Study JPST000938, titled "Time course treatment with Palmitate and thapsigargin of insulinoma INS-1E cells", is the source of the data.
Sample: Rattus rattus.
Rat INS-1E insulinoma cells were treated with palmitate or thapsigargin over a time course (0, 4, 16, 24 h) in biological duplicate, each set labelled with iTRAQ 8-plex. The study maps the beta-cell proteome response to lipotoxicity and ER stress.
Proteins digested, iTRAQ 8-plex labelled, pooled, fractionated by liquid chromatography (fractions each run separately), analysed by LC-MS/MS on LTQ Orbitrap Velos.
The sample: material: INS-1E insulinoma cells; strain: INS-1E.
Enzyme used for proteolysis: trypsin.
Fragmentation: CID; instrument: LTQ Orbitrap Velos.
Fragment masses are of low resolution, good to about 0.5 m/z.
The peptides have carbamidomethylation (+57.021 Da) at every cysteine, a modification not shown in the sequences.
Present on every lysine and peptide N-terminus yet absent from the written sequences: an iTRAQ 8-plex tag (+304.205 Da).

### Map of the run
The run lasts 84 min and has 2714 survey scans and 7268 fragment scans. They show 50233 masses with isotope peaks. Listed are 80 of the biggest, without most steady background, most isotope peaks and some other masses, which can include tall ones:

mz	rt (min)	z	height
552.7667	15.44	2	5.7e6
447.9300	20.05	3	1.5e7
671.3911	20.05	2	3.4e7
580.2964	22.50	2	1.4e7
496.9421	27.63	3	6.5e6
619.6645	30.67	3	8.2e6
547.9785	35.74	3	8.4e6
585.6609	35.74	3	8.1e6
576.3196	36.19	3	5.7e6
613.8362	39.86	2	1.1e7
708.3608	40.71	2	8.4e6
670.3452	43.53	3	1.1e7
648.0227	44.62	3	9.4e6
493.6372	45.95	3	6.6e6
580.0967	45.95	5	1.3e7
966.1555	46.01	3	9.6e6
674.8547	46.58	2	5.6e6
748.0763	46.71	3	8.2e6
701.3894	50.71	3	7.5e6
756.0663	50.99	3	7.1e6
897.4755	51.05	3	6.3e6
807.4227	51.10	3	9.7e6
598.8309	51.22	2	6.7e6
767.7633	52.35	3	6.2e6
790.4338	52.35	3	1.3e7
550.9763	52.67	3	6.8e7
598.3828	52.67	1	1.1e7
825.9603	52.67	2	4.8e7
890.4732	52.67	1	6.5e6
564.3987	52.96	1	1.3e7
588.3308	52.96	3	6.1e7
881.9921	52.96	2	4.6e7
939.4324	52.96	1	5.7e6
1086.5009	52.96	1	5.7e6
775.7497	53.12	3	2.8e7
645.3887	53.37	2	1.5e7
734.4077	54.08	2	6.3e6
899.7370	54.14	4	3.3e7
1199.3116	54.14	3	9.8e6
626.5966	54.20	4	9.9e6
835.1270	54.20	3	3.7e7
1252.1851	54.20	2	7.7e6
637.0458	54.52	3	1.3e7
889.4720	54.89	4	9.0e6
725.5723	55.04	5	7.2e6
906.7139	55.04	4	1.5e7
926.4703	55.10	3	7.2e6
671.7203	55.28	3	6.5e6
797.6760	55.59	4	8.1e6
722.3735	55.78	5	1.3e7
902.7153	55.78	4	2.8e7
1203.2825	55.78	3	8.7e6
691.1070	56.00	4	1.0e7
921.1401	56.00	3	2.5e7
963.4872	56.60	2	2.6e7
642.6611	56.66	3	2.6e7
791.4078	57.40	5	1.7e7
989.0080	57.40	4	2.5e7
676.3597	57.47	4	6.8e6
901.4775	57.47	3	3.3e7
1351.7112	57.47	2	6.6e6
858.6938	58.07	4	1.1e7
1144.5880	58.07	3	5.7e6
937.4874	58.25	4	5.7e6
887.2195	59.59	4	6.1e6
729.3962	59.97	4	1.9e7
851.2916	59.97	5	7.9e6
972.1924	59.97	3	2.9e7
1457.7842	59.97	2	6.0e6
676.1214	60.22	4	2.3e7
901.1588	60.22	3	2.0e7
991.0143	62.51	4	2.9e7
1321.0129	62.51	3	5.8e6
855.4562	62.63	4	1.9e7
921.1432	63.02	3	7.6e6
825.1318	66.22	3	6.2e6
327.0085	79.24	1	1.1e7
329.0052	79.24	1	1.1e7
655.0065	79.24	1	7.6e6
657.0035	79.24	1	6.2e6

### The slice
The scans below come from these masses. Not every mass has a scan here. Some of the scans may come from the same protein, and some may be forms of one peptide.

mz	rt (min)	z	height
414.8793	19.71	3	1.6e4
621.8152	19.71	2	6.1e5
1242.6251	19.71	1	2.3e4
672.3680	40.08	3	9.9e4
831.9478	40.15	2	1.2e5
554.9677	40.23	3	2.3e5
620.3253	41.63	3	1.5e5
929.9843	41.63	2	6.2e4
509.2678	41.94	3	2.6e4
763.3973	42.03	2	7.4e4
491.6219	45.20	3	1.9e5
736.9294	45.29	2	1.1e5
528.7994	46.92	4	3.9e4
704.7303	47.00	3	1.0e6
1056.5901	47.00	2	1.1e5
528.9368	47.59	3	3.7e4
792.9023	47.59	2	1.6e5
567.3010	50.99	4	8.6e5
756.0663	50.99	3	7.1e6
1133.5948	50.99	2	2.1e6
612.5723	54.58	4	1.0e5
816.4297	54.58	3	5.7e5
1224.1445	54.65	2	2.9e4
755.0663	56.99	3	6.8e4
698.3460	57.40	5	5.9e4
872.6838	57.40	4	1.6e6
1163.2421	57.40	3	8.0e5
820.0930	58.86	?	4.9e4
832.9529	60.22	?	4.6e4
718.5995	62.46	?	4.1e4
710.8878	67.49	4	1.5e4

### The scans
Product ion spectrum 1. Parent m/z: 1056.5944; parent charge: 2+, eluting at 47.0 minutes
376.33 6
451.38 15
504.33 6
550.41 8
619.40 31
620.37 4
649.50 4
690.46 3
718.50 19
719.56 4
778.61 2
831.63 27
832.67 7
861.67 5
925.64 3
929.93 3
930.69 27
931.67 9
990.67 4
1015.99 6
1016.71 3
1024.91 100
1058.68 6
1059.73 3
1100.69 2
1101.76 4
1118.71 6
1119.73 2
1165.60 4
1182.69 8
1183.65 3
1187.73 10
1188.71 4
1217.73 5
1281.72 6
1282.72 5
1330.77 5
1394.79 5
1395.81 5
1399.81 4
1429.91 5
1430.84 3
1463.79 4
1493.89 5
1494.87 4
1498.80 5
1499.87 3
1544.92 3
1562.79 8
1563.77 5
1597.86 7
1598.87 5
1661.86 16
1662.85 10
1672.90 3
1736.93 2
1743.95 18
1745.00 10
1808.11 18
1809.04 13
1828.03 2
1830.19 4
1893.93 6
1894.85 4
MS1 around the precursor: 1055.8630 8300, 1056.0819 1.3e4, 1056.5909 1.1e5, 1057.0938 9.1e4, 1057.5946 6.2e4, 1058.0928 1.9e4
Peaks accounted for: {"b1": 376.33, "y1": 451.38, "b2": 504.33, "y2": 550.41, "b3": 619.40, "b3 iso1": 620.37, "y3": 649.50, "a4": 690.46, "b4": 718.50, "b4 iso1": 719.56, "y4": 778.61, "b5": 831.63, "b5 iso1": 832.67, "y5": 925.64, "b6": 930.69, "b6 iso1": 931.67, "b7": 1058.68, "b7 iso1": 1059.73, "y7-NH3": 1165.60, "y7": 1182.69, "y7 iso1": 1183.65, "b8": 1187.73, "b8 iso1": 1188.71, "y8": 1281.72, "y8 iso1": 1282.72, "y9": 1394.79, "y9 iso1": 1395.81, "b10": 1463.79, "y10": 1493.89, "y10 iso1": 1494.87, "b11-H2O": 1544.92, "b11": 1562.79, "b11 iso1": 1563.77, "b12": 1661.86, "b12 iso1": 1662.85, "y12": 1736.93}
Matches: {"AQDVLVQEM[Oxidation]EVVK": "very high, 99%"}

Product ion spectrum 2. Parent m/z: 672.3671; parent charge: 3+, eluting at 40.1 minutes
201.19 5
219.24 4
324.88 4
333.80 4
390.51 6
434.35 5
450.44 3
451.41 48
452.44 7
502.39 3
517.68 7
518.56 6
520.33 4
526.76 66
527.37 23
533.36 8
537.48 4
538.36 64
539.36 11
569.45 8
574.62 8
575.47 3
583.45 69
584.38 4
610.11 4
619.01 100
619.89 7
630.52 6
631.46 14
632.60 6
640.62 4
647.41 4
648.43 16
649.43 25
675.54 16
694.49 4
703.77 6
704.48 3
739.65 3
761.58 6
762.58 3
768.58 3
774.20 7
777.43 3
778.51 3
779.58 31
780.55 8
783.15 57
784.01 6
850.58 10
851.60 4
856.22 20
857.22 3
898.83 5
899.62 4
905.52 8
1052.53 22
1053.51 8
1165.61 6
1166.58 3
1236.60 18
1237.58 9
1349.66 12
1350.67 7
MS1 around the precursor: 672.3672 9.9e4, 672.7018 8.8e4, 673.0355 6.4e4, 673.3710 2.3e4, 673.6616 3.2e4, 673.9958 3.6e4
Peaks accounted for: {"y3++": 333.80, "y1": 451.41, "y1 iso1": 452.44, "y2-H2O": 520.33, "b6++": 526.76, "b2": 533.36, "y2": 538.36, "y2 iso1": 539.36, "b7++": 583.45, "b8++": 619.01, "b3": 648.43, "y3-NH3": 649.43, "b9++ or y9-H2O++": 675.54, "b10++": 739.65, "y4-H2O": 761.58, "b4": 777.43, "y4": 779.58, "y4 iso1": 780.55, "b11++": 783.15, "y5": 850.58, "y5 iso1": 851.60, "b5": 905.52, "b6": 1052.53, "b6 iso1": 1053.51, "b7": 1165.61, "b7 iso1": 1166.58, "b8": 1236.60, "b8 iso1": 1237.58, "b9": 1349.66, "b9 iso1": 1350.67}
Matches: {"EVDEQM[Oxidation]LAIQSK": "very high, 99%"}

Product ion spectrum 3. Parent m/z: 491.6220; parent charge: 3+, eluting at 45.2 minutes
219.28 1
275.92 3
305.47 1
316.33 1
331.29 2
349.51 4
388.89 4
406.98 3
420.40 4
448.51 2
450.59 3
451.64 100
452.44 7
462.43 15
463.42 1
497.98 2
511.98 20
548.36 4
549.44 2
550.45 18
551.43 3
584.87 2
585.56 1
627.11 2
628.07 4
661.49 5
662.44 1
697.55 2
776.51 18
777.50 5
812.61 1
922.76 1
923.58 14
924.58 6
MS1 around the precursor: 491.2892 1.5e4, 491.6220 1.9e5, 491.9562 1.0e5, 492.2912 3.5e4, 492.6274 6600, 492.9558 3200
Peaks accounted for: {"y2++": 275.92, "y3++": 349.51, "b5++": 388.89, "y4++": 406.98, "b1": 420.40, "y1": 451.64, "y1 iso1": 452.44, "b6++": 462.43, "b7++": 511.98, "b3": 548.36, "b3 iso1": 549.44, "y2": 550.45, "y2 iso1": 551.43, "b4": 661.49, "b4 iso1": 662.44, "y3": 697.55, "b5": 776.51, "b5 iso1": 777.50, "y4": 812.61, "b6": 923.58, "b6 iso1": 924.58}
Matches: {"DAGLDFVK": "high, 90%", "DLENFVK": "very low, 5%"}

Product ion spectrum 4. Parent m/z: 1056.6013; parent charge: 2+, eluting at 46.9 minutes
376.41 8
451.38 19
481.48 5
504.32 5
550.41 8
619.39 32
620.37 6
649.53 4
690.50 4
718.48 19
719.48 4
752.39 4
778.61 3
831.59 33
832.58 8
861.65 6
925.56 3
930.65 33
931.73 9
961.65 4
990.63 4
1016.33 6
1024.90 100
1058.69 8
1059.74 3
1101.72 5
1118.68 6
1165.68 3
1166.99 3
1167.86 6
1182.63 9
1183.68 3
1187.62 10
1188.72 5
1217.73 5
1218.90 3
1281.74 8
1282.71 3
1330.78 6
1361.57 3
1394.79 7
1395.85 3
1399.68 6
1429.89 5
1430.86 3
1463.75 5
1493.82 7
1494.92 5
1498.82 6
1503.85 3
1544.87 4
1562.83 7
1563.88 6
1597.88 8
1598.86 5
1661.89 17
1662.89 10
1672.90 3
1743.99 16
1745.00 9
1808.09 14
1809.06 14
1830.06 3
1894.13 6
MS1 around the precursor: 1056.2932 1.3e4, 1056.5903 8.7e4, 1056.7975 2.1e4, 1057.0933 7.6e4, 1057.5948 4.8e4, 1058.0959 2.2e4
Same precursor as scan 1 and at about the same time. The peaks in common include that scan's y2, y3, y4, y5, y7, y8, y9 and y10.
Peaks accounted for: {"b1": 376.41, "y1": 451.38, "b2": 504.32, "y2": 550.41, "b3": 619.39, "b3 iso1": 620.37, "y3": 649.53, "a4": 690.50, "b4": 718.48, "b4 iso1": 719.48, "y4": 778.61, "b5": 831.59, "b5 iso1": 832.58, "y5": 925.56, "b6": 930.65, "b6 iso1": 931.73, "b7": 1058.69, "b7 iso1": 1059.74, "y7-NH3": 1165.68, "y7": 1182.63, "y7 iso1": 1183.68, "b8": 1187.62, "b8 iso1": 1188.72, "y8": 1281.74, "y8 iso1": 1282.71, "y9": 1394.79, "y9 iso1": 1395.85, "b10": 1463.75, "y10": 1493.82, "y10 iso1": 1494.92, "b11-H2O": 1544.87, "b11": 1562.83, "b11 iso1": 1563.88, "b12": 1661.89, "b12 iso1": 1662.89}
Matches: {"AQDVLVQEM[Oxidation]EVVK": "high, 90%"}

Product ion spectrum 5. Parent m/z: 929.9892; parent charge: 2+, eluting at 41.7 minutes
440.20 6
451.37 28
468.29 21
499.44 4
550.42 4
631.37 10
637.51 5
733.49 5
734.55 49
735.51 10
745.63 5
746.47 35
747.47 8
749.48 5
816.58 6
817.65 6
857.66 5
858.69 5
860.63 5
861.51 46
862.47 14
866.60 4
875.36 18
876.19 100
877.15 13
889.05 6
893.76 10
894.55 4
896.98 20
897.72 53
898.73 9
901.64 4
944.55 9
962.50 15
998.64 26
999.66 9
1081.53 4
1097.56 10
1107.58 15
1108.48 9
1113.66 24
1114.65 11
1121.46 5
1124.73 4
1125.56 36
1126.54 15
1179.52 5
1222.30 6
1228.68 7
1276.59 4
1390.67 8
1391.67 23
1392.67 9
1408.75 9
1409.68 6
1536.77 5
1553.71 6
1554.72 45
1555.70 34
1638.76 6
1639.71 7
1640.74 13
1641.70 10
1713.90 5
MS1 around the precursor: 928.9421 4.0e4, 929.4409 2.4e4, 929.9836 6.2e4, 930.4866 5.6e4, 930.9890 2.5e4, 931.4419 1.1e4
Peaks accounted for: {"y1": 451.37, "b1": 468.29, "y2": 550.42, "b2": 631.37, "y3": 637.51, "y4": 734.55, "y4 iso1": 735.51, "b3": 746.47, "b3 iso1": 747.47, "b4": 861.51, "b4 iso1": 862.47, "y5": 897.72, "y5 iso1": 898.73, "b5-H2O": 944.55, "b5": 962.50, "y6": 998.64, "y6 iso1": 999.66, "a6": 1097.56, "b6-H2O": 1107.58, "b6-H2O iso1": 1108.48, "y7": 1113.66, "y7 iso1": 1114.65, "b6": 1125.56, "b6 iso1": 1126.54, "y8": 1228.68, "b9-H2O": 1390.67, "y9": 1391.67, "y9 iso1": 1392.67, "b9": 1408.75, "b9 iso1": 1409.68}
Matches: {"YYDDTYPSVK": "very high, 99%"}

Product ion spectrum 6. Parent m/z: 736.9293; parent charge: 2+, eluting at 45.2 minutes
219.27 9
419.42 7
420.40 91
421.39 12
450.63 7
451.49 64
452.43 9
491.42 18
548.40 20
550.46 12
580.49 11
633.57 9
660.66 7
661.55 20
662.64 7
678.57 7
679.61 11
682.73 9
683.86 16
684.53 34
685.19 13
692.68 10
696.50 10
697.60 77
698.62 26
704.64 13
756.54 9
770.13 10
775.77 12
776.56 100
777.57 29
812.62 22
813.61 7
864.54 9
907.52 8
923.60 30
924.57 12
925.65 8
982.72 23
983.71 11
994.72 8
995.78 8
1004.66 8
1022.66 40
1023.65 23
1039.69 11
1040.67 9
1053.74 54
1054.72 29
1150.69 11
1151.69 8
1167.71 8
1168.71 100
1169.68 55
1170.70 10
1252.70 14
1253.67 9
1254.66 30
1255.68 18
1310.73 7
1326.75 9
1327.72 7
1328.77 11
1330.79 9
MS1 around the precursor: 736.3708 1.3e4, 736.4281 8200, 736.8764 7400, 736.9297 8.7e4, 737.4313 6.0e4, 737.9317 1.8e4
Same neutral mass as scan 3, in a different charge state and at about the same time. The peaks in common include scan 3's b3, b4, b5, b6, y1, y2, y3 and y4.
Peaks accounted for: {"b1": 420.40, "b1 iso1": 421.39, "y1": 451.49, "y1 iso1": 452.43, "b2": 491.42, "b3": 548.40, "y2": 550.46, "b4": 661.55, "b4 iso1": 662.64, "y3-H2O": 679.61, "y3": 697.60, "y3 iso1": 698.62, "b5": 776.56, "b5 iso1": 777.57, "y4": 812.62, "y4 iso1": 813.61, "b6": 923.60, "b6 iso1": 924.57, "y5": 925.65, "y6": 982.72, "y6 iso1": 983.71, "a7": 994.72, "b7-H2O": 1004.66, "b7": 1022.66, "b7 iso1": 1023.65, "y7": 1053.74, "y7 iso1": 1054.72}
Matches: {"DAGLDFVK": "very high, 99%"}

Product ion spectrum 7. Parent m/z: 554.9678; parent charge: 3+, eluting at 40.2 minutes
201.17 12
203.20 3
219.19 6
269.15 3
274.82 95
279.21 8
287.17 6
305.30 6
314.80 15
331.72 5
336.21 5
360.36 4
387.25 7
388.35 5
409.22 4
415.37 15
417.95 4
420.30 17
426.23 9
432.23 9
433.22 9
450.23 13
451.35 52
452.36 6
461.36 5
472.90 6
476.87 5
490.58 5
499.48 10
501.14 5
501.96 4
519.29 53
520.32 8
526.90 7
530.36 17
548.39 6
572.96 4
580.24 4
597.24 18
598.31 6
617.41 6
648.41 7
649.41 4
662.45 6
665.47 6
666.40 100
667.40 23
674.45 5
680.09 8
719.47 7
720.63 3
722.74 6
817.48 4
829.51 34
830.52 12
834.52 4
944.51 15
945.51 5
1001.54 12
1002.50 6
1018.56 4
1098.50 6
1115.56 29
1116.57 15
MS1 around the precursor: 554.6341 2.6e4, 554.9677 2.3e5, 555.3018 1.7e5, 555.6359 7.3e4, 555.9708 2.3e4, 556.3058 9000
Peaks accounted for: {"y2++": 274.82, "y3++": 331.72, "y4++": 360.36, "b4++": 415.37, "y5++": 417.95, "b1": 420.30, "y1": 451.35, "y1 iso1": 452.36, "b5++": 472.90, "y6++": 499.48, "b2": 519.29, "b2 iso1": 520.32, "y2-H2O": 530.36, "y2": 548.39, "y7++": 572.96, "b3-H2O": 648.41, "y3": 662.45, "b3": 666.40, "b3 iso1": 667.40, "y4": 719.47, "y4 iso1": 720.63, "y5-NH3": 817.48, "b4": 829.51, "b4 iso1": 830.52, "y5": 834.52, "b5": 944.51, "b5 iso1": 945.51, "b6": 1001.54, "b6 iso1": 1002.50, "b7-NH3": 1098.50, "b7": 1115.56, "b7 iso1": 1116.57}
Matches: {"DVFYDGNPK": "very high, 99%"}

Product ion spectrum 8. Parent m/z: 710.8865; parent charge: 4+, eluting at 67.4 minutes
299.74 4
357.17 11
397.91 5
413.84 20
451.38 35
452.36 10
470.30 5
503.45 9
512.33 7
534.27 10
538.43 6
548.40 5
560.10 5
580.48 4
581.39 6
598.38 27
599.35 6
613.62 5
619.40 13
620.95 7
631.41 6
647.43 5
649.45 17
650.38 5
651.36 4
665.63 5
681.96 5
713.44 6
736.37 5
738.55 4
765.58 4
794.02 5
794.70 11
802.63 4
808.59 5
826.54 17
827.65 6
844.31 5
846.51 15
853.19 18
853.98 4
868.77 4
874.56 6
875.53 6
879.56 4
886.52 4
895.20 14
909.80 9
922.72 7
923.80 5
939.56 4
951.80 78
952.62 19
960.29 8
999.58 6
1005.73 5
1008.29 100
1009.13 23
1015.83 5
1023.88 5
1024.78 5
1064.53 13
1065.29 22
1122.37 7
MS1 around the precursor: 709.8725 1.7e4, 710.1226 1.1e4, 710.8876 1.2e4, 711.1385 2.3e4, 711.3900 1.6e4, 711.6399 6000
Peaks accounted for: {"y2++": 299.74, "y3++": 357.17, "y4++": 413.84, "y1": 451.38, "y5++": 470.30, "y2": 598.38, "y2 iso1": 599.35, "b8++": 619.40, "y3": 713.44, "y11++": 802.63, "y4-H2O": 808.59, "y4": 826.54, "y4 iso1": 827.65, "y12++": 853.19, "b13++": 895.20, "y13++": 909.80, "y5": 939.56, "b14++": 951.80, "y14++": 960.29, "b15++": 1008.29, "b16++ or y16-H2O++": 1064.53}
Matches: {"FENVQTLTDAIHDIILDM[Oxidation]K": "very high, 99%"}

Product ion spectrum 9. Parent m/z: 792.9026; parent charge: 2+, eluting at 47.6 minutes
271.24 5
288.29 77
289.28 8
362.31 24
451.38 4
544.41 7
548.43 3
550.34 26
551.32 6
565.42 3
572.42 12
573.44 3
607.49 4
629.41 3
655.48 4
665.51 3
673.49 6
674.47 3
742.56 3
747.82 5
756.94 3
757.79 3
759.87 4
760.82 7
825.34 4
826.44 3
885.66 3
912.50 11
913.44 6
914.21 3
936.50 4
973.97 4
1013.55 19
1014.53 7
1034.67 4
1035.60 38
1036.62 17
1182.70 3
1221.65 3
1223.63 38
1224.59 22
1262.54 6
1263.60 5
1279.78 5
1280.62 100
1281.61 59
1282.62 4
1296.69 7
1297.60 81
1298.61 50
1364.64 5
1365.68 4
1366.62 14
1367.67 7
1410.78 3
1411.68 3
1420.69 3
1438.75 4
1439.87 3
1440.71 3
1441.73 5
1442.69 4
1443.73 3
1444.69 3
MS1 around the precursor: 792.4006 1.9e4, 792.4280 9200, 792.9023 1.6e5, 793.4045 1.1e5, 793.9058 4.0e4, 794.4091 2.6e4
Peaks accounted for: {"y2-NH3": 271.24, "y2": 288.29, "b1": 362.31, "a3": 544.41, "y4": 550.34, "y4 iso1": 551.32, "b3": 572.42, "b3 iso1": 573.44, "b4-H2O": 655.48, "y5": 665.51, "b4": 673.49, "b4 iso1": 674.47, "b5-H2O": 742.56, "y6": 825.34, "y7": 912.50, "y7 iso1": 913.44, "y8": 1013.55, "y8 iso1": 1014.53, "b7": 1035.60, "b7 iso1": 1036.62, "b8": 1182.70, "y10": 1223.63, "y10 iso1": 1224.59, "b9-H2O": 1279.78, "b9": 1297.60, "b9 iso1": 1298.61, "b10": 1410.78, "b10 iso1": 1411.68}
Matches: {"GPITSCDFDLR": "very high, 99%"}

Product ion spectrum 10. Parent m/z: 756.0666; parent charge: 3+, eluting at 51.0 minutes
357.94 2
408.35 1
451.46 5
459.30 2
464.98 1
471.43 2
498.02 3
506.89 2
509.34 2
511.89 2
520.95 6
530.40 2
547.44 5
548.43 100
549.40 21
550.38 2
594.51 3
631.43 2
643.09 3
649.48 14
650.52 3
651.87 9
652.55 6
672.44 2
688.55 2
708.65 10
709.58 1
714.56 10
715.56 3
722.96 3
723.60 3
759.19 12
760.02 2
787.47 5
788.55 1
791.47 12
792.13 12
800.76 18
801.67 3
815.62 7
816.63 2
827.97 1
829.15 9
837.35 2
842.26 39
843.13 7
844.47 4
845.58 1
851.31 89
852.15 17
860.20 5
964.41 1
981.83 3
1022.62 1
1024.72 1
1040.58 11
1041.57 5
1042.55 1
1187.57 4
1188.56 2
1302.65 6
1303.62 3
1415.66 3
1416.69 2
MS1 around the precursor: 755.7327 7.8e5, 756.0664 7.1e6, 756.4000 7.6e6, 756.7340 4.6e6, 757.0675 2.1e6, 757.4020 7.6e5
Peaks accounted for: {"y1": 451.46, "b2": 509.34, "b7++": 520.95, "y2-H2O": 530.40, "y2": 548.43, "y2 iso1": 549.40, "b8++": 594.51, "y3": 649.48, "y3 iso1": 650.52, "b9++": 651.87, "b3": 672.44, "b10++": 708.65, "b11++": 759.19, "b4": 787.47, "b4 iso1": 788.55, "b12-H2O++": 800.76, "b5": 844.47, "b5 iso1": 845.58, "b13-H2O++": 851.31, "b13++": 860.20, "b7": 1040.58, "b7 iso1": 1041.57, "b8": 1187.57, "b8 iso1": 1188.56, "b9": 1302.65, "b9 iso1": 1303.62, "b10": 1415.66, "b10 iso1": 1416.69}
Matches: {"GM[Oxidation]YDGPVFDLTTTPK": "very high, 99%"}

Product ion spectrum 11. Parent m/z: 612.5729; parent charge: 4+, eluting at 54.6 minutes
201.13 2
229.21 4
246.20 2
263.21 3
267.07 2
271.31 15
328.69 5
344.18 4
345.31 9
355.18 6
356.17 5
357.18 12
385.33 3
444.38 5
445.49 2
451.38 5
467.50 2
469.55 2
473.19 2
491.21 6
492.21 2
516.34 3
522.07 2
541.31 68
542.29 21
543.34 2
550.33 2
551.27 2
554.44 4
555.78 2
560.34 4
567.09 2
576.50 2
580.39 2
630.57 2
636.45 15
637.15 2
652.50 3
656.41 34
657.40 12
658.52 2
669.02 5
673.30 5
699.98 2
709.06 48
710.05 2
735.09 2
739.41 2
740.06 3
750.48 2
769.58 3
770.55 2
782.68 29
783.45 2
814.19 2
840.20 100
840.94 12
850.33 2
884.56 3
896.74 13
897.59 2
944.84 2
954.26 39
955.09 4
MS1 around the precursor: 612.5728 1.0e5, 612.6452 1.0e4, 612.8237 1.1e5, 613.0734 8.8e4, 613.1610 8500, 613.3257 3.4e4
Peaks accounted for: {"y2-NH3": 229.21, "y5++": 271.31, "y3": 345.31, "y7++": 385.33, "y4": 444.38, "y4 iso1": 445.49, "y9++": 516.34, "y5": 541.31, "y5 iso1": 542.29, "y11++": 630.57, "b9++": 652.50, "y6": 656.41, "y6 iso1": 657.40, "b10++": 709.06, "y7": 769.58, "y7 iso1": 770.55, "b11++": 782.68, "b12++": 840.20, "y15-NH3++ or y15-H2O++": 840.94, "y8": 884.56, "b13++": 896.74, "b14++": 954.26}
Matches: {"QETSLTSHDLFDIDPVVAR": "very high, 99%"}

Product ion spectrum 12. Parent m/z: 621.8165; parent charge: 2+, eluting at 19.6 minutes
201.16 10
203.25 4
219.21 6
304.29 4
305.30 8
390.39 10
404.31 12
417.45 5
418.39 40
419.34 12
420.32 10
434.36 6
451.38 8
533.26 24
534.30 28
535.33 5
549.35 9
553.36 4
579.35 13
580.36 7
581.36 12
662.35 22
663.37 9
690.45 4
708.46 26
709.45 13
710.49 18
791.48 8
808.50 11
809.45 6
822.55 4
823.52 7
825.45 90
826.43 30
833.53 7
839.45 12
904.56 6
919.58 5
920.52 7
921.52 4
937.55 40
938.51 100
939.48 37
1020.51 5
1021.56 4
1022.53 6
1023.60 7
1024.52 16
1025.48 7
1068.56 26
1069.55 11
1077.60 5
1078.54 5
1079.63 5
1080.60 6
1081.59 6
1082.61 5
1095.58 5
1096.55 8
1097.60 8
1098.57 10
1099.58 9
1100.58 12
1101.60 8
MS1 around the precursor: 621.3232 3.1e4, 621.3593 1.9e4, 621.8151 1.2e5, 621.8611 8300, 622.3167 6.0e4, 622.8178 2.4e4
Peaks accounted for: {"a1": 390.39, "y3": 404.31, "b1": 418.39, "b1 iso1": 419.34, "y4": 533.26, "a2": 553.36, "b2": 581.36, "y5": 662.35, "y5 iso1": 663.37, "b3": 710.49, "y6": 825.45, "y6 iso1": 826.43, "b4": 839.45, "b6": 1068.56, "b6 iso1": 1069.55}
Matches: {"IYEENDR": "high, 95%"}

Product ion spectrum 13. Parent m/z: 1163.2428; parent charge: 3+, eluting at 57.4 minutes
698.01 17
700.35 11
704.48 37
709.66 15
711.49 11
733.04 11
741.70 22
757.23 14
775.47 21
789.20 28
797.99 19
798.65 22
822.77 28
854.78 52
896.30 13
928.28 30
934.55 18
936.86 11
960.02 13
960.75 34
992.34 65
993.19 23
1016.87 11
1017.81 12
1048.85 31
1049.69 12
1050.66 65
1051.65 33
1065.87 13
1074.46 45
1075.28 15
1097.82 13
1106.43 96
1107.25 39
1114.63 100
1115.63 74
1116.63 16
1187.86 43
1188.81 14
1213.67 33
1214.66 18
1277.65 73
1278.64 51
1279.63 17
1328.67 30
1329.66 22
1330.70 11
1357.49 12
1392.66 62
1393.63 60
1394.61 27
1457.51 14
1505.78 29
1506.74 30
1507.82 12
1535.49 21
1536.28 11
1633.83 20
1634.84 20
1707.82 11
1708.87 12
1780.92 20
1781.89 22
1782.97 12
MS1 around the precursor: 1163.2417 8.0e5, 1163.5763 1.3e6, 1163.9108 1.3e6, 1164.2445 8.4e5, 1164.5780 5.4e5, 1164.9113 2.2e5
Peaks accounted for: {"b9++": 698.01, "b3 or y6": 704.48, "y7": 775.47, "b11++": 797.99, "b12++": 854.78, "b13++": 928.28, "b5": 934.55, "b14++": 992.34, "b15++": 1048.85, "b16++": 1106.43, "y10": 1114.63, "y10 iso1": 1115.63, "b17++": 1187.86, "y11": 1277.65, "y11 iso1": 1278.64, "b20++": 1357.49, "y12": 1392.66, "y12 iso1": 1393.63, "b22++": 1457.51, "y13": 1505.78, "y13 iso1": 1506.74, "b24++": 1535.49, "y14": 1633.83, "y14 iso1": 1634.84, "b12": 1707.82, "b12 iso1": 1708.87, "y15": 1780.92, "y15 iso1": 1781.89}
Matches: {"QRDTEM[Oxidation]GQQSLLFQIDYPEIAEGVM[Oxidation]PR": "very high, 99%"}

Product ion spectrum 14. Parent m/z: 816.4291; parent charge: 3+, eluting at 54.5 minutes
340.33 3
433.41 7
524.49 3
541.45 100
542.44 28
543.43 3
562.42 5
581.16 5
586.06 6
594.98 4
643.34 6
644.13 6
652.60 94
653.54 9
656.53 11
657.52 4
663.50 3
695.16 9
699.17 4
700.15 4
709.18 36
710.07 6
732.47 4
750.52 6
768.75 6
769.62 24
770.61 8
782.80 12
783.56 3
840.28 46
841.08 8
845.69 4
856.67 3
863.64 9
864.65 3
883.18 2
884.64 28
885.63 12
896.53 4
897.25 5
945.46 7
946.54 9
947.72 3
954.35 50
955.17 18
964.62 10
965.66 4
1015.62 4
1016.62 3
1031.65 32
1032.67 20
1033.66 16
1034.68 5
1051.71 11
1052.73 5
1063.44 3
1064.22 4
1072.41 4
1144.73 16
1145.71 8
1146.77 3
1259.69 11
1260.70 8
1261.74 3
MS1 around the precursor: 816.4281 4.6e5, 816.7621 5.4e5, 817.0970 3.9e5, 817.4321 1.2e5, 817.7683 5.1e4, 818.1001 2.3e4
The same neutral mass as scan 11, at another charge and at about the same time. Recurring here: that scan's b11++, b12++, b13++, b14++, y5, y6, y7 and y8.
Peaks accounted for: {"b1": 433.41, "y5-NH3": 524.49, "y5": 541.45, "y5 iso1": 542.44, "b2": 562.42, "b8++": 594.98, "b9++": 652.60, "y6": 656.53, "y6 iso1": 657.52, "b3": 663.50, "y12++": 699.17, "b10++": 709.18, "b4-H2O": 732.47, "b4": 750.52, "y7": 769.62, "y7 iso1": 770.61, "b11++": 782.80, "b12++": 840.28, "b5": 863.64, "b5 iso1": 864.65, "y8": 884.64, "y8 iso1": 885.63, "b13++": 896.53, "b6-H2O": 946.54, "b14++": 954.35, "b6": 964.62, "b6 iso1": 965.66, "y9": 1031.65, "y9 iso1": 1032.67, "b7": 1051.71, "b7 iso1": 1052.73, "y10": 1144.73, "y10 iso1": 1145.71, "y11": 1259.69, "y11 iso1": 1260.70}
Matches: {"QETSLTSHDLFDIDPVVAR": "very high, 99%"}

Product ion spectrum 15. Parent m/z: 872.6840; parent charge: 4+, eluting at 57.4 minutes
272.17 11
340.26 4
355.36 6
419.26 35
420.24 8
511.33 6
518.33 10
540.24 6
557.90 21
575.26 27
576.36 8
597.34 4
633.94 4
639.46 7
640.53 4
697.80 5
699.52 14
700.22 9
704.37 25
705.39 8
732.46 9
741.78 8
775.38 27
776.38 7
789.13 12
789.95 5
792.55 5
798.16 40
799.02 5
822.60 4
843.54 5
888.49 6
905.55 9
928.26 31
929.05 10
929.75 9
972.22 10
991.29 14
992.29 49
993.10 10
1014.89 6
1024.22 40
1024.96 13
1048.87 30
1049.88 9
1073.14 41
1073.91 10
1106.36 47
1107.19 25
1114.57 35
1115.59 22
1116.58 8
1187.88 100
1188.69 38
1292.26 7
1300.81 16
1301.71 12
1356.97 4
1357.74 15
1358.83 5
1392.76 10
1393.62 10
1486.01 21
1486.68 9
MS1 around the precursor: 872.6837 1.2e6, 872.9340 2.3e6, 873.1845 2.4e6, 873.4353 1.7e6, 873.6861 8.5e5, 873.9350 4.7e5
The same neutral mass as scan 13, in a different charge state and at about the same time. Shared peaks include that scan's b11++, b13++, b14++, b15++, b16++, b17++, y7 and y10.
Peaks accounted for: {"y2": 272.17, "y3": 419.26, "y3 iso1": 420.24, "y4": 518.33, "y10++": 557.90, "y5": 575.26, "y5 iso1": 576.36, "b8++": 633.94, "y11++": 639.46, "b9++": 697.80, "y6 or b3": 704.37, "y7": 775.38, "y7 iso1": 776.38, "b11++": 798.16, "y8": 888.49, "b13++": 928.26, "b14++": 992.29, "b15++": 1048.87, "b16++": 1106.36, "y10": 1114.57, "y10 iso1": 1115.59, "b17++": 1187.88, "b19++": 1300.81, "b23++": 1486.01}
Matches: {"QRDTEM[Oxidation]GQQSLLFQIDYPEIAEGVM[Oxidation]PR": "very high, 99%"}

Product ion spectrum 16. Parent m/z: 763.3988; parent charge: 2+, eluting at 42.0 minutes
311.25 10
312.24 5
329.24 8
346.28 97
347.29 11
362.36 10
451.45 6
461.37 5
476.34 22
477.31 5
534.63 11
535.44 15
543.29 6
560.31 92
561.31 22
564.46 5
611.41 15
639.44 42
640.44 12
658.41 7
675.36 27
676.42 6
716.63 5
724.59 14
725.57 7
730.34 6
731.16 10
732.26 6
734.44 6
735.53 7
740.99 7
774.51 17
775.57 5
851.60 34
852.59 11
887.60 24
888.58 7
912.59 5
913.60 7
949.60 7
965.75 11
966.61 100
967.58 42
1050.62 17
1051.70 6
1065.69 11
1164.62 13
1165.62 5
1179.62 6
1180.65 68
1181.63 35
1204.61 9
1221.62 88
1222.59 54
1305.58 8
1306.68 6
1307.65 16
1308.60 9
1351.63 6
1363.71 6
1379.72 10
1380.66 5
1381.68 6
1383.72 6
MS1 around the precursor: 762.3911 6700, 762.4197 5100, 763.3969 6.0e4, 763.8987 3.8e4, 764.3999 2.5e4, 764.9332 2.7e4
Peaks accounted for: {"y3": 346.28, "b1": 362.36, "y4": 461.37, "b2": 476.34, "b2 iso1": 477.31, "y5-NH3": 543.29, "y5": 560.31, "y5 iso1": 561.31, "a3": 611.41, "b3": 639.44, "b3 iso1": 640.44, "y6-NH3": 658.41, "y6": 675.36, "y6 iso1": 676.42, "a4": 724.59, "b4-H2O": 734.44, "b4-NH3": 735.53, "y7": 774.51, "y7 iso1": 775.57, "b5": 851.60, "b5 iso1": 852.59, "y8": 887.60, "y8 iso1": 888.58, "b6-NH3": 949.60, "b6": 966.61, "b6 iso1": 967.58, "y9": 1050.62, "y9 iso1": 1051.70, "b7": 1065.69, "y10": 1164.62, "y10 iso1": 1165.62, "b8": 1180.65, "b8 iso1": 1181.63, "b10": 1351.63}
Matches: {"GNYLVDVDGNR": "very high, 99%"}

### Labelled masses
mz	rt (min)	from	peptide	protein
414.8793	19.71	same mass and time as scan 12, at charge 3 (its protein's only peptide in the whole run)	IYEENDR	Scg3 (rests on one peptide)
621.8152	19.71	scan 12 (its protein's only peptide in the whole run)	IYEENDR	Scg3 (rests on one peptide)
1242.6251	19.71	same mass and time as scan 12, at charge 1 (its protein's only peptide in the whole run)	IYEENDR	Scg3 (rests on one peptide)
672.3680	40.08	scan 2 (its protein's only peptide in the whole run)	EVDEQM[Oxidation]LAIQSK	Tubb3 (rests on one peptide)
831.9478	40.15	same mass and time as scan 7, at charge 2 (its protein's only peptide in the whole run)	DVFYDGNPK	Selenoo (rests on one peptide)
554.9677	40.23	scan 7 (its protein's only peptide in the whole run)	DVFYDGNPK	Selenoo (rests on one peptide)
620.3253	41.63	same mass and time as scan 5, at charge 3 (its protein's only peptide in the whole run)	YYDDTYPSVK	Copz1 (rests on one peptide)
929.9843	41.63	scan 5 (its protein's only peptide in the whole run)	YYDDTYPSVK	Copz1 (rests on one peptide)
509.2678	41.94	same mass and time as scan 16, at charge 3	GNYLVDVDGNR	Abat
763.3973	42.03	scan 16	GNYLVDVDGNR	Abat
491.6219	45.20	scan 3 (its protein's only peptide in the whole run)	DAGLDFVK	Lrch3 (rests on one peptide)
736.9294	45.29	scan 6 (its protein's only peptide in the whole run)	DAGLDFVK	Lrch3 (rests on one peptide)
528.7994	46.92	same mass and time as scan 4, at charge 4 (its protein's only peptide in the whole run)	AQDVLVQEM[Oxidation]EVVK	Cdc5l (rests on one peptide)
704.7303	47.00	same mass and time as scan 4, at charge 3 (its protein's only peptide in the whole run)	AQDVLVQEM[Oxidation]EVVK	Cdc5l (rests on one peptide)
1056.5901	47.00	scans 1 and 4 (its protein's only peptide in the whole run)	AQDVLVQEM[Oxidation]EVVK	Cdc5l (rests on one peptide)
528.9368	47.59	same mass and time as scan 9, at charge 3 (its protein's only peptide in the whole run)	GPITSCDFDLR	Dock8 (rests on one peptide)
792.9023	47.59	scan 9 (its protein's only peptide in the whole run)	GPITSCDFDLR	Dock8 (rests on one peptide)
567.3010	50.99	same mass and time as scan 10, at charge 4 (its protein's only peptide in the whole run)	GM[Oxidation]YDGPVFDLTTTPK	Dpysl3 (rests on one peptide)
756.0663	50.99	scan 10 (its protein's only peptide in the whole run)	GM[Oxidation]YDGPVFDLTTTPK	Dpysl3 (rests on one peptide)
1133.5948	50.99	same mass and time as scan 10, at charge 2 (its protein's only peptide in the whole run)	GM[Oxidation]YDGPVFDLTTTPK	Dpysl3 (rests on one peptide)
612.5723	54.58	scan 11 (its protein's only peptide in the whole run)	QETSLTSHDLFDIDPVVAR	Trip12 (rests on one peptide)
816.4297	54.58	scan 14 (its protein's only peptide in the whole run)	QETSLTSHDLFDIDPVVAR	Trip12 (rests on one peptide)
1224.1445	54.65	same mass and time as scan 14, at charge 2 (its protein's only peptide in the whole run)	QETSLTSHDLFDIDPVVAR	Trip12 (rests on one peptide)
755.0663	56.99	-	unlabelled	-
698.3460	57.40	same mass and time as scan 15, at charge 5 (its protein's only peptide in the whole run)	QRDTEM[Oxidation]GQQSLLFQIDYPEIAEGVM[Oxidation]PR	Sf3a2 (rests on one peptide)
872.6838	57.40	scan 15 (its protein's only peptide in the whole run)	QRDTEM[Oxidation]GQQSLLFQIDYPEIAEGVM[Oxidation]PR	Sf3a2 (rests on one peptide)
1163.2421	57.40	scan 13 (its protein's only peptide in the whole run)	QRDTEM[Oxidation]GQQSLLFQIDYPEIAEGVM[Oxidation]PR	Sf3a2 (rests on one peptide)
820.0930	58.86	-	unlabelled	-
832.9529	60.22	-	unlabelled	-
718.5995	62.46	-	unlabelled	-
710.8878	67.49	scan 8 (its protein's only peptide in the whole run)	FENVQTLTDAIHDIILDM[Oxidation]K	Inpp5f (rests on one peptide)